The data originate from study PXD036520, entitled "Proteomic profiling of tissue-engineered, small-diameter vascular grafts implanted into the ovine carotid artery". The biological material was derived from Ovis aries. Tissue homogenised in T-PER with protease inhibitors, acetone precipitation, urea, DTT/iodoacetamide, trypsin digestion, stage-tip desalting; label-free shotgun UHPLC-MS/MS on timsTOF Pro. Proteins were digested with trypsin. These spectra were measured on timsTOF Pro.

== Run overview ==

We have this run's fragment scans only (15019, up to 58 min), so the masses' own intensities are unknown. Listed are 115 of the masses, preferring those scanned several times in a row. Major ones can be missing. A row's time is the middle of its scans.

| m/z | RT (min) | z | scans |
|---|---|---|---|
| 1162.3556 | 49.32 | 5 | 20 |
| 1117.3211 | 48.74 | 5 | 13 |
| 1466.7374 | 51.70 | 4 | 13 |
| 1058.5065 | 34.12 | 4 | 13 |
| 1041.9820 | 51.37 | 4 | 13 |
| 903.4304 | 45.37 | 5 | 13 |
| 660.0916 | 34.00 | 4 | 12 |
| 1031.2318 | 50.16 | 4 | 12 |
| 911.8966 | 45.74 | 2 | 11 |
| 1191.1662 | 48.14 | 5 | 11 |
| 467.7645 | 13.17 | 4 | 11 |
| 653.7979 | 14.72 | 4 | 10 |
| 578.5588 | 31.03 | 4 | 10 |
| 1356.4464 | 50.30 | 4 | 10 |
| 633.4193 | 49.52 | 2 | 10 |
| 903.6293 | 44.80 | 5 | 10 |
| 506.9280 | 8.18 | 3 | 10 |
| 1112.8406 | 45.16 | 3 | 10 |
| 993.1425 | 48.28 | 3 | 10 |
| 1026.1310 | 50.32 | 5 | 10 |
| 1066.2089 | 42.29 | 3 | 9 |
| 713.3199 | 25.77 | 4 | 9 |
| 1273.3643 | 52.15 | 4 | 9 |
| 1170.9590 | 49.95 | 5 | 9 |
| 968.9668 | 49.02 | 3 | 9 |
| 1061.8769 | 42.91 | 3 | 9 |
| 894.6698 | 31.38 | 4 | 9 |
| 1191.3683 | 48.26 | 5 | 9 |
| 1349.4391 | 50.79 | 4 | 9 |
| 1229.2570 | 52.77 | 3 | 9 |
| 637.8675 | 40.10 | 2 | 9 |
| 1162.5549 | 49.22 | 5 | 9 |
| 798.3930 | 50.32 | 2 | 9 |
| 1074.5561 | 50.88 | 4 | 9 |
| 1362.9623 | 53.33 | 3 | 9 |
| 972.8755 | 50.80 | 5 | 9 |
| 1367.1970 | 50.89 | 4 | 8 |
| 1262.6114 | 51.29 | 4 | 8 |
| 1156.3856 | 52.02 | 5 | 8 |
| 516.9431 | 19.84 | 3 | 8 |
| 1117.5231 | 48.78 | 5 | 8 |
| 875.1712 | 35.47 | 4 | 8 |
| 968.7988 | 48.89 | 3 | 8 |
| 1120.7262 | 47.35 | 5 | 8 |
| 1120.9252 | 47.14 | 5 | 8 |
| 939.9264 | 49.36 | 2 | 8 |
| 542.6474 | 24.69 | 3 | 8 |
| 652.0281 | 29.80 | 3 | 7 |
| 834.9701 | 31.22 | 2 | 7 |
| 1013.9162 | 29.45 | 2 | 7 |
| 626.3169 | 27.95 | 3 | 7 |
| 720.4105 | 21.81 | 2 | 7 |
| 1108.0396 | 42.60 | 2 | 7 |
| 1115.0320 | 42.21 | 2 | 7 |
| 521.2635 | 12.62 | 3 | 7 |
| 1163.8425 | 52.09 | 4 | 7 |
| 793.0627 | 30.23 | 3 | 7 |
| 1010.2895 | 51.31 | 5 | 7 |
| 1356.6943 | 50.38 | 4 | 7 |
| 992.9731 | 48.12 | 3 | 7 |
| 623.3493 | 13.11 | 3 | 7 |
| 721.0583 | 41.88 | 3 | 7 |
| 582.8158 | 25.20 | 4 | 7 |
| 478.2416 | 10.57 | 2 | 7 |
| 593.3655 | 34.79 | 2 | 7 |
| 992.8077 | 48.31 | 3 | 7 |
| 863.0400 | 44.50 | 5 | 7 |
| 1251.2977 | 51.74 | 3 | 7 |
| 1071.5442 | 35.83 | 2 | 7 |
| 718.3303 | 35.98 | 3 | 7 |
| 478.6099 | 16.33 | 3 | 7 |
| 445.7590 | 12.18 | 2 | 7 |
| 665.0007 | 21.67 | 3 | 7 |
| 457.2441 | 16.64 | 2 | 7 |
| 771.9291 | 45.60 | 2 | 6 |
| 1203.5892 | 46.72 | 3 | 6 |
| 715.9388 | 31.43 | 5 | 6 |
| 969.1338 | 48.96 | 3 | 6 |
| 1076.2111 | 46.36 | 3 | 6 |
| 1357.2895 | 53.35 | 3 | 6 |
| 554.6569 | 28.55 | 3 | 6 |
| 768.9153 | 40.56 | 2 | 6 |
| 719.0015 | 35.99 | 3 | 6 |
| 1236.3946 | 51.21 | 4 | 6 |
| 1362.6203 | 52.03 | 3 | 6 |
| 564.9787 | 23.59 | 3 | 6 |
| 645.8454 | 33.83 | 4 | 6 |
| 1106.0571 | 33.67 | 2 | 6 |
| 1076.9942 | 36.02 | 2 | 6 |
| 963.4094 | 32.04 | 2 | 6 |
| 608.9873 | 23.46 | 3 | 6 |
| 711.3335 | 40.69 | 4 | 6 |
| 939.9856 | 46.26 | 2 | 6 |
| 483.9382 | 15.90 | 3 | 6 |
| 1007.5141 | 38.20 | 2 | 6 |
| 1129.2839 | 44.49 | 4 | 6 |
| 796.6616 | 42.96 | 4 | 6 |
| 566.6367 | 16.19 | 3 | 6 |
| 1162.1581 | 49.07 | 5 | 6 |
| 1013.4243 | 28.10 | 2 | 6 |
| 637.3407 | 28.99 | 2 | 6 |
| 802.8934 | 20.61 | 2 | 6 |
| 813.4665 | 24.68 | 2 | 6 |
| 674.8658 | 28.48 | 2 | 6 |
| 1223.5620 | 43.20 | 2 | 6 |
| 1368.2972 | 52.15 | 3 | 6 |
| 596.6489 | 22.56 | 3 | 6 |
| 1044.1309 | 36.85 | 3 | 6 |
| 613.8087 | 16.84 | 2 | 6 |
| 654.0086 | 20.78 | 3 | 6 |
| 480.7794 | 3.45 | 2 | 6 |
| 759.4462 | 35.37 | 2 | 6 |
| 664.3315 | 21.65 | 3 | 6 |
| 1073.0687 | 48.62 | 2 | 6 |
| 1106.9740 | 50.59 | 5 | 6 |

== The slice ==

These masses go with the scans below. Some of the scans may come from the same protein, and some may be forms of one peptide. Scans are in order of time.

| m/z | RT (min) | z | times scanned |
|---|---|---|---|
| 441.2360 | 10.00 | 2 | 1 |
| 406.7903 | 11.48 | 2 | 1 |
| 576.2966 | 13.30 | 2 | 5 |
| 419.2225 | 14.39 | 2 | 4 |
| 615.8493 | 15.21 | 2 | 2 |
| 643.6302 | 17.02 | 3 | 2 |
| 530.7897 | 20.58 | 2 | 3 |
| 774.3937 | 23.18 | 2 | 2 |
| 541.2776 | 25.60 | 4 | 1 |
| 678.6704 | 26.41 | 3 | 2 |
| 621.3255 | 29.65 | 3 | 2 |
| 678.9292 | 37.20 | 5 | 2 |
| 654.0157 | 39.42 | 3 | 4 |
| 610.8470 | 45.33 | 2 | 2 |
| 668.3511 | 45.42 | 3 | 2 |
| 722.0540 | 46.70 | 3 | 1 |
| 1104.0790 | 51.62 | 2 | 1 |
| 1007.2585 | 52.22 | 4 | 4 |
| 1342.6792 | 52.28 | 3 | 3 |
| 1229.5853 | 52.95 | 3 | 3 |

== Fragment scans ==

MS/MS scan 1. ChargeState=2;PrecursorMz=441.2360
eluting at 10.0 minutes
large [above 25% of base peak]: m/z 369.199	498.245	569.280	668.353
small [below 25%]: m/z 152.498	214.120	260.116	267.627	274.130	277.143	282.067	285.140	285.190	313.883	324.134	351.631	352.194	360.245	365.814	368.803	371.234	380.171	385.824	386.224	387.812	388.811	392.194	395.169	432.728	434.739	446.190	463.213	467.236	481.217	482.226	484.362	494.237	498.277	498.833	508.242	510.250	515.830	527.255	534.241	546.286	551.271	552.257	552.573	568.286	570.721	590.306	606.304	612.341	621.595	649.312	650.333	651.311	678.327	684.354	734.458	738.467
ID: [+43.0058]-GLVAEGHR
P(correct): 0.85
Protein: Vinculin (VCL, A0AC11CIP8)
Marked peaks: 369.199 y3, 498.245 y4, 569.280 y5, 285.140 y5++, 668.353 y6, 214.120 b2, 481.217 y4-NH3, 551.271 y5-H2O, 552.257 y5-NH3, 650.333 y6-H2O, 651.311 y6-NH3, 285.190 a3, 324.134 internal-EGH, 395.169 internal-AEGH

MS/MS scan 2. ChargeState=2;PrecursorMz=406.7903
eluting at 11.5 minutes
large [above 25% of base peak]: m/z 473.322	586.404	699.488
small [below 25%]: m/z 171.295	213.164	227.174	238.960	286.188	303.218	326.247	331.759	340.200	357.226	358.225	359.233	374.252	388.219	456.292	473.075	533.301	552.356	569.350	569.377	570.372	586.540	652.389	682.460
ID: ILLVAKR
P(correct): 0.99
Protein: Vinculin (VCL, A0AC11CIP8)
Marked peaks: 303.218 y2, 374.252 y3, 473.322 y4, 586.404 y5, 699.488 y6, 227.174 b2, 286.188 y2-NH3, 357.226 y3-NH3, 456.292 y4-NH3, 569.377 y5-NH3, 682.460 y6-NH3

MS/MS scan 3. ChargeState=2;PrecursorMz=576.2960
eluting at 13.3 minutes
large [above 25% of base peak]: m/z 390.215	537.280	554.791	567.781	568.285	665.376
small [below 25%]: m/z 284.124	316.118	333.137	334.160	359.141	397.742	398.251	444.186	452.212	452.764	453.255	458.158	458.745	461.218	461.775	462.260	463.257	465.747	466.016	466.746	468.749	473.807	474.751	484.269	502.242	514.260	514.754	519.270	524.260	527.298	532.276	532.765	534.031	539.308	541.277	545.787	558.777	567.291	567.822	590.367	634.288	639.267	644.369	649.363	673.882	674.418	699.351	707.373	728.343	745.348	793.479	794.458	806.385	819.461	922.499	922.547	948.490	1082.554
ID: unassigned

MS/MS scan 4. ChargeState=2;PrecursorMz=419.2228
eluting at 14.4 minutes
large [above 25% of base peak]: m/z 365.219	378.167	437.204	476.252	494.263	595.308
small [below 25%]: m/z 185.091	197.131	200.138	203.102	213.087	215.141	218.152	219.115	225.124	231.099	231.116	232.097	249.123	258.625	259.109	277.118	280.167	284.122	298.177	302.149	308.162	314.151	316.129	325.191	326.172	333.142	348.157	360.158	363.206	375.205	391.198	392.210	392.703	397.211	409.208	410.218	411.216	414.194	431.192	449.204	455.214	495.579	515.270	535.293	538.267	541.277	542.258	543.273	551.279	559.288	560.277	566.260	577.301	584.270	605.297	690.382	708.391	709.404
ID: ELTEFAK
P(correct): 0.99
Protein: Albumin (ALB, P14639)
Marked peaks: 218.152 y2, 365.219 y3, 494.263 y4, 595.308 y5, 708.391 y6, 200.138 y2-H2O, 476.252 y4-H2O, 577.301 y5-H2O, 690.382 y6-H2O, 225.124 b2-H2O, 326.172 b3-H2O, 455.214 b4-H2O, 215.141 a2, 410.218 parent-H2O++, 203.102 internal-TE-CO, 213.087 internal-TE-H2O, 219.115 internal-FA, 231.099 internal-TE, 249.123 internal-EF-CO, 259.109 internal-EF-H2O, 277.118 internal-EF, 348.157 internal-EFA, 360.158 internal-TEF-H2O, 378.167 internal-TEF, 449.204 internal-TEFA

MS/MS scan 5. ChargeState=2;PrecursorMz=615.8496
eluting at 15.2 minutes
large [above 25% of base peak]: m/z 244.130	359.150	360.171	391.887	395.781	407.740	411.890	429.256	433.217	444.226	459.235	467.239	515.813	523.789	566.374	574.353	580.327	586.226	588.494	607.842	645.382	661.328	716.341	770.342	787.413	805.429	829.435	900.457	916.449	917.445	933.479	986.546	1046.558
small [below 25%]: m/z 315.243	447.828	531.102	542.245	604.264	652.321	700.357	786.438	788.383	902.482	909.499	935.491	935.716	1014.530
ID: ALIQC[+57.0215]AKDIAK
P(correct): 0.99
Protein: Vinculin (VCL, A0AC11CIP8)
Marked peaks: 574.353 y5, 645.382 y6, 805.429 y7, 933.479 y8, 467.239 y8++, 1046.558 y9, 523.789 y9++, 580.327 y10++, 900.457 b8, 787.413 y7-H2O, 788.383 y7-NH3, 916.449 y8-NH3, 360.171 internal-C[+57.0215]AK

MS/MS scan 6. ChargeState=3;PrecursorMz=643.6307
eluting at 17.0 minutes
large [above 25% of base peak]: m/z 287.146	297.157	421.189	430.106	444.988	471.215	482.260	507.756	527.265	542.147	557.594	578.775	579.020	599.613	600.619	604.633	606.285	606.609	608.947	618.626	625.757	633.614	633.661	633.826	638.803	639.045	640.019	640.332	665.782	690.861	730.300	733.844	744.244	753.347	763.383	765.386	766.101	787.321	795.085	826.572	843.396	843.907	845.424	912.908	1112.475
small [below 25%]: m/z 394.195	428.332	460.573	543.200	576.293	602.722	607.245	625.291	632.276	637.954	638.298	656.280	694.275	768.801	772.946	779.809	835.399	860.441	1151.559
ID: NEC[+57.0215]FLNHKDDSPDLPK
P(correct): 0.90
Protein: Albumin (ALB, P14639)
Marked peaks: 507.756 y9++, 1151.559 y10, 576.293 y10++, 763.383 y13++, 843.396 y14++, 637.954 parent-NH3+++

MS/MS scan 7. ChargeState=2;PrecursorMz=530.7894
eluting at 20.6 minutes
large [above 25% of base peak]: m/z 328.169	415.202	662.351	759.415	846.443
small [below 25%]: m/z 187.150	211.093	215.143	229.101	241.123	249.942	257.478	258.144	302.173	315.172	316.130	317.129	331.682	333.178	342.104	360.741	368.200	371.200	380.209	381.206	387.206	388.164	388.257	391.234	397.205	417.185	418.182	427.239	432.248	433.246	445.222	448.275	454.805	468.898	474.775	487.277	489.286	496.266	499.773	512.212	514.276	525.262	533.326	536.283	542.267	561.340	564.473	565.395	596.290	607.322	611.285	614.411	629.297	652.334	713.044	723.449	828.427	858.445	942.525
ID: TISPMVVDAK
P(correct): 0.99
Protein: Vinculin (VCL, A0AC11CIP8)
Marked peaks: 333.178 y3, 432.248 y4, 662.351 y6, 331.682 y6++, 759.415 y7, 380.209 y7++, 846.443 y8, 215.143 b2, 302.173 b3, 315.172 y3-H2O, 371.200 y7-H2O++, 828.427 y8-H2O, 229.101 internal-PM, 328.169 internal-PMV, 415.202 internal-SPMV, 427.239 internal-PMVV, 542.267 internal-PMVVD

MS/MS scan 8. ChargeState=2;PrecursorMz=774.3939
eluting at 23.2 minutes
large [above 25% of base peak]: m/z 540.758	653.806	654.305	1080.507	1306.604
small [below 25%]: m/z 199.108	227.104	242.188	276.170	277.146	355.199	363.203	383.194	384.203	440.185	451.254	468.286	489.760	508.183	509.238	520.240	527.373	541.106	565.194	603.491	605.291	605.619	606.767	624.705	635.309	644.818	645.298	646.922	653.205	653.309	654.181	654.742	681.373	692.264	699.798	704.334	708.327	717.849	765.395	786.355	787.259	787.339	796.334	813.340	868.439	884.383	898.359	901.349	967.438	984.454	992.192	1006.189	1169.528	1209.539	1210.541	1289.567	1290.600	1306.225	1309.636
ID: LKPEPDTLC[+57.0215]AEFK
P(correct): 0.90
Protein: Albumin (ALB, P14639)
Marked peaks: 868.439 y7, 1080.507 y9, 540.758 y9++, 1209.539 y10, 1306.604 y11, 653.806 y11++, 717.849 y12++, 242.188 b2, 468.286 b4, 276.170 y2-H2O, 1289.567 y11-NH3, 645.298 y11-NH3++, 451.254 b4-NH3, 765.395 parent-H2O++, 199.108 internal-PE-CO, 227.104 internal-PE, 355.199 internal-KPE, 654.305 y11++ isotope, 1210.541 y10 isotope

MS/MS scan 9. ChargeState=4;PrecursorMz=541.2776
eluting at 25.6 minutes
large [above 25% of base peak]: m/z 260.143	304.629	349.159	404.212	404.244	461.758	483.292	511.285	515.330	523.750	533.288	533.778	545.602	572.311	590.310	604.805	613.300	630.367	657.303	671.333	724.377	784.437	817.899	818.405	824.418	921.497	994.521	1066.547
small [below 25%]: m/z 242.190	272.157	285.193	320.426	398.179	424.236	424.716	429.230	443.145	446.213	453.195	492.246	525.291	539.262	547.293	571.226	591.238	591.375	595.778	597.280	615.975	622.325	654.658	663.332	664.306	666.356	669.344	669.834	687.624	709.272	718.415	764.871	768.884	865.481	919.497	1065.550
ID: [+43.0058]-LKPEPDTLC[+57.0215]AEFKADEKK
P(correct): 0.70
Other contenders: LK[+43.0058]PEPDTLC[+57.0215]AEFKADEKK [0.15]
Same sequence; the site is what is uncertain.
Protein: Albumin (ALB, P14639)
Marked peaks under the best match: 404.244 y3, 260.143 y4++, 590.310 y5, 718.415 y6, 865.481 y7, 994.521 y8, 1065.550 y9, 533.288 y9++, 613.300 y10++, 669.834 y11++, 669.344 y17+++, 285.193 b2, 511.285 b4, 824.418 b7, 572.311 y5-H2O, 424.236 y7-H2O++, 768.884 y13-H2O++, 817.899 y14-NH3++, 919.497 b8-H2O, 483.292 a4, 818.405 y14-NH3++ isotope, 1066.547 y9 isotope

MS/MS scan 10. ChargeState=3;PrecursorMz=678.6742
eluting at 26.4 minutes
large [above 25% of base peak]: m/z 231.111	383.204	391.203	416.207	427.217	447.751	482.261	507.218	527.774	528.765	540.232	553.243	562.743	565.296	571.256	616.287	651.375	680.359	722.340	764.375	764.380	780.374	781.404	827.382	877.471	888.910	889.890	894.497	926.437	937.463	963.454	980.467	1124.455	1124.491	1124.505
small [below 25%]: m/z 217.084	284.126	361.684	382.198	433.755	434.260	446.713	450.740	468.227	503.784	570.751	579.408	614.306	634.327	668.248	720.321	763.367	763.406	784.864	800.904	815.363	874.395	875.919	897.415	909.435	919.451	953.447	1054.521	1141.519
ID: LKPEPDTLC[+57.0215]AEFKADEK[+43.0058]
P(correct): 0.40
Protein: Albumin (ALB, P14639), if the peptide is right
Marked peaks: 780.374 y6, 909.435 y7, 980.467 y8, 570.751 y9++, 680.359 b6, 781.404 b7, 391.203 b7++, 894.497 b8, 447.751 b8++, 1054.521 b9, 527.774 b9++, 800.904 b14++, 616.287 y5-NH3, 763.367 y6-NH3, 446.713 y7-NH3++, 963.454 y8-NH3, 763.406 b7-H2O, 764.380 b7-NH3, 382.198 b7-H2O++, 877.471 b8-NH3, 427.217 internal-PDTL, 540.232 internal-PEPDT

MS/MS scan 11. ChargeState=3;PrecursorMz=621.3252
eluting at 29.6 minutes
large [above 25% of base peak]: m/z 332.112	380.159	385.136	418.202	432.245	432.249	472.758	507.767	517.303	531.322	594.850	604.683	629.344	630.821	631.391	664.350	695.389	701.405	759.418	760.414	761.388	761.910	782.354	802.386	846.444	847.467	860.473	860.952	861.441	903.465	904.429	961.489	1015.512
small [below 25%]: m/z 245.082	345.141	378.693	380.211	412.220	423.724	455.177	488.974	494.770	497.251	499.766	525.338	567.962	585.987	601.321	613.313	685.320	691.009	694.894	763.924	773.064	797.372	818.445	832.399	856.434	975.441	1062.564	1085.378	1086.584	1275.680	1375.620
Compared with scan 7, this peptide measures about 801.39 Da heavier. The peaks in common include that scan's y4, y7, y7++ and y8.
ID: AASDELSKTISPMVVDAK
P(correct): 0.90
Protein: Vinculin (VCL, A0AC11CIP8)
Marked peaks: 432.245 y4, 531.322 y5, 759.418 y7, 380.211 y7++, 846.444 y8, 423.724 y8++, 1275.680 y12, 694.894 y13++, 345.141 b4, 802.386 b8, 629.344 y12-H2O++, 499.766 b10-H2O++, 332.112 internal-SDE

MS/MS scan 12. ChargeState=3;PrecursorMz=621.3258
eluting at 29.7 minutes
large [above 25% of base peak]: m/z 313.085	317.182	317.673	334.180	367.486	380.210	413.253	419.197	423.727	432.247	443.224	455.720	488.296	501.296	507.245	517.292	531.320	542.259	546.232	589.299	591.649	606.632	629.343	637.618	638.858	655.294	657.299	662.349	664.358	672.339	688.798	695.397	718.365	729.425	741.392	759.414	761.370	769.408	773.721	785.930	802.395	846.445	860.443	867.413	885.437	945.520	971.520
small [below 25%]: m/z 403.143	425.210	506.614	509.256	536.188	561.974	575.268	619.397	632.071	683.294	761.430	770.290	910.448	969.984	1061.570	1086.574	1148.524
Same precursor as scan 11 and at about the same time. The peaks in common include scan 11's b8, y4, y5, y7, y7++, y8 and y8++.
ID: AASDELSKTISPMVVDAK
P(correct): 0.90
Protein: Vinculin (VCL, A0AC11CIP8)
Marked peaks: 432.247 y4, 531.320 y5, 662.349 y6, 759.414 y7, 380.210 y7++, 846.445 y8, 423.727 y8++, 860.443 y16++, 802.395 b8, 741.392 y7-H2O, 629.343 y12-H2O++, 885.437 b9-H2O, 443.224 b9-H2O++, 317.182 internal-SKT

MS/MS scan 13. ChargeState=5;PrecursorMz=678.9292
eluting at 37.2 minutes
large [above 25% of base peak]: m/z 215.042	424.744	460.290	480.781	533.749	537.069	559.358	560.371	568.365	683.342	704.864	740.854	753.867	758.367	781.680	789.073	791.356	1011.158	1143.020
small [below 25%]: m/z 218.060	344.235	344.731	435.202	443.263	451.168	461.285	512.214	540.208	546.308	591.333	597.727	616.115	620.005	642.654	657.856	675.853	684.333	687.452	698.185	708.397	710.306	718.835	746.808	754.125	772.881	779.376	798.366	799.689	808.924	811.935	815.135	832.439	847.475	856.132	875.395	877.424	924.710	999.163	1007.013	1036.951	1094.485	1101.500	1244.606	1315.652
ID: TC[+57.0215]VADESHAGC[+57.0215]DKSLHTLFGDELC[+57.0215]KVATLR
P(correct): 0.60
Protein: Albumin (ALB, P14639), if the peptide is right
Marked peaks: 460.290 y4, 559.358 y5, 687.452 y6, 344.235 y6++, 847.475 y7, 480.781 y8++, 704.864 y12++, 811.935 y14++, 443.263 y4-NH3, 1244.606 y11-NH3

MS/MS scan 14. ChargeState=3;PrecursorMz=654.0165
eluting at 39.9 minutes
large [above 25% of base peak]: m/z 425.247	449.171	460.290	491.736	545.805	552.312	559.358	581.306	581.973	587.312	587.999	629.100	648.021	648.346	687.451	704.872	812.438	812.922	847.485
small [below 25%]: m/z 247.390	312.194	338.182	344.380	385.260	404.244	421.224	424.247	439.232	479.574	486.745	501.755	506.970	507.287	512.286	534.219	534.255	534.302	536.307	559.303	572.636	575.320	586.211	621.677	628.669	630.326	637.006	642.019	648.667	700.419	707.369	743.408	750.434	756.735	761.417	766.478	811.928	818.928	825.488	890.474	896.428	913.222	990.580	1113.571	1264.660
ID: SLHTLFGDELC[+57.0215]KVATLR
P(correct): 0.90
Protein: Albumin (ALB, P14639)
Marked peaks: 460.290 y4, 559.358 y5, 687.451 y6, 847.485 y7, 424.247 y7++, 704.872 y12++, 761.417 y13++, 811.928 y14++, 587.312 y15+++, 338.182 b3, 439.232 b4, 552.312 b5, 1113.571 b10, 536.307 y9-H2O++, 421.224 b4-H2O, 534.302 b5-H2O, 491.736 b9-H2O++, 648.021 parent-H2O+++, 648.346 parent-NH3+++, 449.171 internal-FGDE

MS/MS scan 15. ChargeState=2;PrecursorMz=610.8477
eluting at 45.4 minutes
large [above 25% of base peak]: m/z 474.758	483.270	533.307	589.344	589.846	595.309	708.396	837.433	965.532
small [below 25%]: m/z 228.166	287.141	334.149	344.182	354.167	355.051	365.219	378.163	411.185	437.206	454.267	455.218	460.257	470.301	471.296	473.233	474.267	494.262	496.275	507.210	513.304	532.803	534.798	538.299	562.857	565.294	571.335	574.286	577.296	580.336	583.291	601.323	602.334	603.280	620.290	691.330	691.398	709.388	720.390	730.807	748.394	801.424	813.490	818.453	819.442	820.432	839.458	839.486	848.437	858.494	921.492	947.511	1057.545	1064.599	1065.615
Compared with scan 4, this peptide measures about 383.25 Da heavier. Recurring here: scan 4's y3, y4, y5 and y6.
ID: [+43.0058]-LVKELTEFAK
P(correct): 0.90
Protein: Albumin (ALB, P14639)
Marked peaks: 365.219 y3, 494.262 y4, 595.309 y5, 708.396 y6, 837.433 y7, 965.532 y8, 483.270 y8++, 1064.599 y9, 532.803 y9++, 513.304 b4, 577.296 y5-H2O, 474.267 y8-H2O++, 474.758 y8-NH3++, 496.275 b4-NH3, 839.458 b7-NH3, 602.334 parent-NH3++, 344.182 internal-ELT, 378.163 internal-TEF, 470.301 internal-VKEL

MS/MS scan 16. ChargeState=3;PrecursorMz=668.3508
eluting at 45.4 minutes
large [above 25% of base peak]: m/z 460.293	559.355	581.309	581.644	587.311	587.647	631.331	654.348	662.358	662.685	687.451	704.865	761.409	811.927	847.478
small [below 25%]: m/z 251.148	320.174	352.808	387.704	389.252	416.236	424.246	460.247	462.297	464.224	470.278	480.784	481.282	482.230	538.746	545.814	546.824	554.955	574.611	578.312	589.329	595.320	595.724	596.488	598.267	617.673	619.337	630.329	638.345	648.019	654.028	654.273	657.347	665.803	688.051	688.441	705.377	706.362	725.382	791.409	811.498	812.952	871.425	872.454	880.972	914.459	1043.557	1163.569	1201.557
Against scan 14, the neutral mass is about 43.00 Da heavier. Recurring here: scan 14's y5, y6, y7, y7++, y12++, y13++, y14++ and y15+++. Shifted by that mass: that scan's b4 to 482.230, b5 to 595.320.
ID: [+43.0058]-SLHTLFGDELC[+57.0215]KVATLR
P(correct): 0.75
Protein: Albumin (ALB, P14639), if the peptide is right
Marked peaks: 389.252 y3, 460.293 y4, 559.355 y5, 687.451 y6, 847.478 y7, 424.246 y7++, 480.784 y8++, 631.331 y11++, 704.865 y12++, 761.409 y13++, 811.927 y14++, 587.311 y15+++, 482.230 b4, 595.320 b5, 464.224 b4-H2O, 662.685 parent-NH3+++

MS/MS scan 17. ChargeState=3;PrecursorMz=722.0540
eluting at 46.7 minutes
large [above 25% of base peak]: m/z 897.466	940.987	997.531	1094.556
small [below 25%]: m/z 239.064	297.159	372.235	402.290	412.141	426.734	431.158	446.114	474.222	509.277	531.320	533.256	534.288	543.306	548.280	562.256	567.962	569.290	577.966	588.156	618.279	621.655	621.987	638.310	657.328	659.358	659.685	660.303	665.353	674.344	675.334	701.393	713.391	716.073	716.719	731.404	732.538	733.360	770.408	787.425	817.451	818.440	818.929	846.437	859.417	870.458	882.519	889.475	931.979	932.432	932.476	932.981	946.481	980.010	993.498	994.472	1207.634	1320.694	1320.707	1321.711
ID: GILSGTSDLLLTFDEAEVRK
P(correct): 0.99
Protein: Vinculin (VCL, A0AC11CIP8)
Marked peaks: 402.290 y3, 531.320 y4, 731.404 y6, 846.437 y7, 993.498 y8, 1094.556 y9, 1207.634 y10, 1320.707 y11, 818.440 y14++, 897.466 y16++, 940.987 y17++, 997.531 y18++, 665.353 y18+++, 713.391 y6-H2O, 931.979 y17-H2O++, 932.476 y17-NH3++, 932.981 y17-NH3++ isotope, 1321.711 y11 isotope

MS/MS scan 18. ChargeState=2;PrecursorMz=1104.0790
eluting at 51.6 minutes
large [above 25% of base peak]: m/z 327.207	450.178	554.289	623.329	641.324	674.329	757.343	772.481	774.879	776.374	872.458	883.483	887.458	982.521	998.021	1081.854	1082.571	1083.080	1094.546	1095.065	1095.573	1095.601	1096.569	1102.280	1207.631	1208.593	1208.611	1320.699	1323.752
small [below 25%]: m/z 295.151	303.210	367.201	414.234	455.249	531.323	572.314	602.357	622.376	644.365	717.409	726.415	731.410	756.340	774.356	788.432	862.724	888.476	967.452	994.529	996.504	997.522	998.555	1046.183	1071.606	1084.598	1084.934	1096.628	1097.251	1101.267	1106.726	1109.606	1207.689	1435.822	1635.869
ID: [+43.0058]-GILSGTSDLLLTFDEAEVRK
P(correct): 0.35
Protein: Vinculin (VCL, A0AC11CIP8), if the peptide is right
Marked peaks: 303.210 y2, 531.323 y4, 602.357 y5, 731.410 y6, 1094.546 y9, 1207.631 y10, 1320.699 y11, 717.409 y12++, 1635.869 y14, 997.522 y18++, 327.207 b3, 414.234 b4, 572.314 b6, 774.356 b8, 887.458 b9, 888.476 y16-H2O++, 554.289 b6-H2O, 641.324 b7-H2O, 756.340 b8-H2O, 982.521 b10-H2O, 1095.601 b11-H2O, 1095.065 parent-H2O++, 1095.573 parent-NH3++

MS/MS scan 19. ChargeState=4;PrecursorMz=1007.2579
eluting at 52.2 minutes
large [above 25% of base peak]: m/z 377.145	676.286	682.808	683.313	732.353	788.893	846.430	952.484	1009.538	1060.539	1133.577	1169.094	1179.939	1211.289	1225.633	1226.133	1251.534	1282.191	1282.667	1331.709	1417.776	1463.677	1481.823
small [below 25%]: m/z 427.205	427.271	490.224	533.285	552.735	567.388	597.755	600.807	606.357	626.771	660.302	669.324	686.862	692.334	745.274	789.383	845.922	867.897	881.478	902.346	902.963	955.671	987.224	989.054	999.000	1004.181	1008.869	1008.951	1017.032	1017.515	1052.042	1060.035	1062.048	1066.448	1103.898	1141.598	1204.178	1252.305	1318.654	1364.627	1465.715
ID: FNDLGEENFQGLVLIAFSQYLQQC[+57.0215]PFDEHVKLVK
P(correct): 0.90
Protein: Albumin (ALB, P14639)
Marked peaks: 952.484 y15++, 1060.035 y17++, 1133.577 y18++, 1169.094 y19++, 1225.633 y20++, 1282.191 y21++, 1331.709 y22++, 377.145 b3, 490.224 b4, 676.286 b6, 1066.448 b9, 1251.534 b11, 1364.627 b12, 1463.677 b13, 902.346 b8-NH3, 1060.539 y17++ isotope, 1226.133 y20++ isotope

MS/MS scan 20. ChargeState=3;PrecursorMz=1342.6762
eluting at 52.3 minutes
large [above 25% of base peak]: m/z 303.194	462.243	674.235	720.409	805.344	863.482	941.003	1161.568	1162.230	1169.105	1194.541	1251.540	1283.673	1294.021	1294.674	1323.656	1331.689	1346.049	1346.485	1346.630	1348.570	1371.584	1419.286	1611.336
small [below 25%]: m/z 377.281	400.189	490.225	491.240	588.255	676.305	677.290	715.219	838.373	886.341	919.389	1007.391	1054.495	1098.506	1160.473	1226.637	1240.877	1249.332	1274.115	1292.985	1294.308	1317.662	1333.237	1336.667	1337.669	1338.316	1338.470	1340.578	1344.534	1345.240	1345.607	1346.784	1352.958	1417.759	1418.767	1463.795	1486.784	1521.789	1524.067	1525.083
The same neutral mass as scan 19, in a different charge state and at about the same time. Recurring here: scan 19's b4, b11, y19++ and y22++.
ID: FNDLGEENFQGLVLIAFSQYLQQC[+57.0215]PFDEHVKLVK
P(correct): 0.60
Protein: Albumin (ALB, P14639), if the peptide is right
Marked peaks: 1169.105 y19++, 1331.689 y22++, 1611.336 y27++, 490.225 b4, 676.305 b6, 805.344 b7, 919.389 b8, 1194.541 b10, 1251.540 b11, 1346.630 b12-H2O, 1336.667 parent-H2O+++

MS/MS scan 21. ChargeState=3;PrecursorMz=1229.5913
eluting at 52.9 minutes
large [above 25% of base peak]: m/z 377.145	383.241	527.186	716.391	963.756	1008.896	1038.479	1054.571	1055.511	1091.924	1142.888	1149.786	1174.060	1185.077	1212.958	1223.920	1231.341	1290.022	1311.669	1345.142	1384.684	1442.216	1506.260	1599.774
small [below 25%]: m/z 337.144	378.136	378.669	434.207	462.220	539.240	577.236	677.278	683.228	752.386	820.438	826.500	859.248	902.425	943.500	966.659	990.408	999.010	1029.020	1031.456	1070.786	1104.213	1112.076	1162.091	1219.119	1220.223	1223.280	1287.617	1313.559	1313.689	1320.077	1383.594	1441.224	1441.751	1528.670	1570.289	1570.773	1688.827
ID: FN[+0.9840]DLGEENFQGLVLIAFSQYLQQC[+57.0215]PFDEHVK
P(correct): 0.25
Other contenders: FNDLGEENFQGLVLIAFSQYLQQC[+57.0215]PFDEHVK picked at isotope +1 [0.15]; FNDLGEENFQ[+0.9840]GLVLIAFSQYLQQC[+57.0215]PFDEHVK [0.05]
Protein: Albumin (ALB, P14639), if the peptide is right
Marked peaks under the best match: 383.241 y3, 1031.456 y8, 1055.511 y17++, 1441.224 y24++, 378.136 b3, 677.278 b6, 1223.920 parent-NH3+++

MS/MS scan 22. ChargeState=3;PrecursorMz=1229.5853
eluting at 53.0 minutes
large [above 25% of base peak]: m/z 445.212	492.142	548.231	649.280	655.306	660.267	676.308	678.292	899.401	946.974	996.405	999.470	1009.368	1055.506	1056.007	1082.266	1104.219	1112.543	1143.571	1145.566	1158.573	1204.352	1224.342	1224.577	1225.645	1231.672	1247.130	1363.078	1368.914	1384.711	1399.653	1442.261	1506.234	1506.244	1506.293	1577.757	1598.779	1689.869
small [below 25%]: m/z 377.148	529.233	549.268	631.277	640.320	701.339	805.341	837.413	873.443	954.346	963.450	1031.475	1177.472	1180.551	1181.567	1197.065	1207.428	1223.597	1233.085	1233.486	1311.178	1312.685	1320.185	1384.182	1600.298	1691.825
ID: FNDLGEENFQGLVLIAFSQYLQQ[+0.9840]C[+57.0215]PFDEHVK
P(correct): 0.40
Other contenders: FNDLGEENFQGLVLIAFSQYLQ[+0.9840]QC[+57.0215]PFDEHVK [0.35]; FNDLGEENFQGLVLIAFSQ[+0.9840]YLQQC[+57.0215]PFDEHVK [0.10]
Same sequence; the site is what is uncertain.
Protein: Albumin (ALB, P14639)
Marked peaks under the best match: 1031.475 y8, 701.339 y11++, 999.470 y16++, 1056.007 y17++, 1112.543 y18++, 1247.130 y21++, 1311.178 y22++, 1384.711 y23++, 1506.234 y25++, 1104.219 y28+++, 377.148 b3, 676.308 b6, 805.341 b7, 1689.869 b15, 529.233 b5-H2O, 1177.472 b10-NH3, 1223.597 parent-H2O+++

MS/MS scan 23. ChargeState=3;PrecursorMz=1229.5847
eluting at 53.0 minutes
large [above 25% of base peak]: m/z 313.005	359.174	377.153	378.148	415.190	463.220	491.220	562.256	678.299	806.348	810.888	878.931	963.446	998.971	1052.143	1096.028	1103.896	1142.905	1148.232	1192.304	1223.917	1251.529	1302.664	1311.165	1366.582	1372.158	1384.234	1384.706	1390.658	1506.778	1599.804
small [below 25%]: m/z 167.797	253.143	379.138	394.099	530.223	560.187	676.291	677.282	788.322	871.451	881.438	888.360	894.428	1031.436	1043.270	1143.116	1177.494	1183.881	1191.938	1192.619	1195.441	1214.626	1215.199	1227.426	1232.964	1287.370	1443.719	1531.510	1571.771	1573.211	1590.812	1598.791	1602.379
ID: FNDLGEENFQ[+0.9840]GLVLIAFSQYLQQC[+57.0215]PFDEHVK
P(correct): 0.40
Other contenders: FN[+0.9840]DLGEENFQGLVLIAFSQYLQQC[+57.0215]PFDEHVK [0.05]
Same sequence; the site is what is uncertain.
Protein: Albumin (ALB, P14639), if the peptide is right
Marked peaks under the best match: 871.451 y7, 963.446 y15++, 998.971 y16++, 1311.165 y22++, 1384.706 y23++, 377.153 b3, 676.291 b6, 1302.664 y22-NH3++, 530.223 b5-NH3, 788.322 b7-NH3, 1177.494 b10-H2O, 1223.917 parent-NH3+++

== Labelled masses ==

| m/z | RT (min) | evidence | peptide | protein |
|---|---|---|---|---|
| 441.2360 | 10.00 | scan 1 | [+43.0058]-GLVAEGHR | VCL |
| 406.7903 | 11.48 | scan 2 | ILLVAKR | VCL |
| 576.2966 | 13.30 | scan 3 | unassigned | - |
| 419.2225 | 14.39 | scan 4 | ELTEFAK | ALB |
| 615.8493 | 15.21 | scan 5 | ALIQC[+57.0215]AKDIAK | VCL |
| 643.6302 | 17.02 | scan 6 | NEC[+57.0215]FLNHKDDSPDLPK | ALB |
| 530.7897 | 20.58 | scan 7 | TISPMVVDAK | VCL |
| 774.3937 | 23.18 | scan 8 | LKPEPDTLC[+57.0215]AEFK | ALB |
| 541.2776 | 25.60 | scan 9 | [+43.0058]-LKPEPDTLC[+57.0215]AEFKADEKK (site uncertain) | ALB |
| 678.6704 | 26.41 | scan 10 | LKPEPDTLC[+57.0215]AEFKADEK[+43.0058] (only a guess) | ALB, if the peptide is right |
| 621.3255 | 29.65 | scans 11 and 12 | AASDELSKTISPMVVDAK | VCL |
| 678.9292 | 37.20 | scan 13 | TC[+57.0215]VADESHAGC[+57.0215]DKSLHTLFGDELC[+57.0215]KVATLR (uncertain) | ALB, if the peptide is right |
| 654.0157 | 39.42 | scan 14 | SLHTLFGDELC[+57.0215]KVATLR | ALB |
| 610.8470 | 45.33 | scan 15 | [+43.0058]-LVKELTEFAK | ALB |
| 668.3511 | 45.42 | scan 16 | [+43.0058]-SLHTLFGDELC[+57.0215]KVATLR (uncertain) | ALB, if the peptide is right |
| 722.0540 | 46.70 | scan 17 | GILSGTSDLLLTFDEAEVRK | VCL |
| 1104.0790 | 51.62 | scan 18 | [+43.0058]-GILSGTSDLLLTFDEAEVRK (only a guess) | VCL, if the peptide is right |
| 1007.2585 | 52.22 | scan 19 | FNDLGEENFQGLVLIAFSQYLQQC[+57.0215]PFDEHVKLVK | ALB |
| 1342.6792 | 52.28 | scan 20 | FNDLGEENFQGLVLIAFSQYLQQC[+57.0215]PFDEHVKLVK (uncertain) | ALB, if the peptide is right |
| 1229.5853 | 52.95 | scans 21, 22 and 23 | FNDLGEENFQGLVLIAFSQYLQQ[+0.9840]C[+57.0215]PFDEHVK (site uncertain) | ALB |

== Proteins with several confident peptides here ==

- Scans 1, 2, 5, 7, 11, 12 and 17: 6 peptides of Vinculin (VCL, A0AC11CIP8). These scans cover residues 114-133, 521-528, 763-769, 785-802 and 1014-1024 of its 1134 residues. Scan 18 may belong here too.
- Scans 4, 6, 8, 9, 14, 15, 19 and 22: 8 peptides of Albumin (ALB, P14639). These scans cover residues 35-75, 89-105 and 123-156 of its 607 residues. Scans 10, 13, 16, 20, 21 and 23 may belong here too.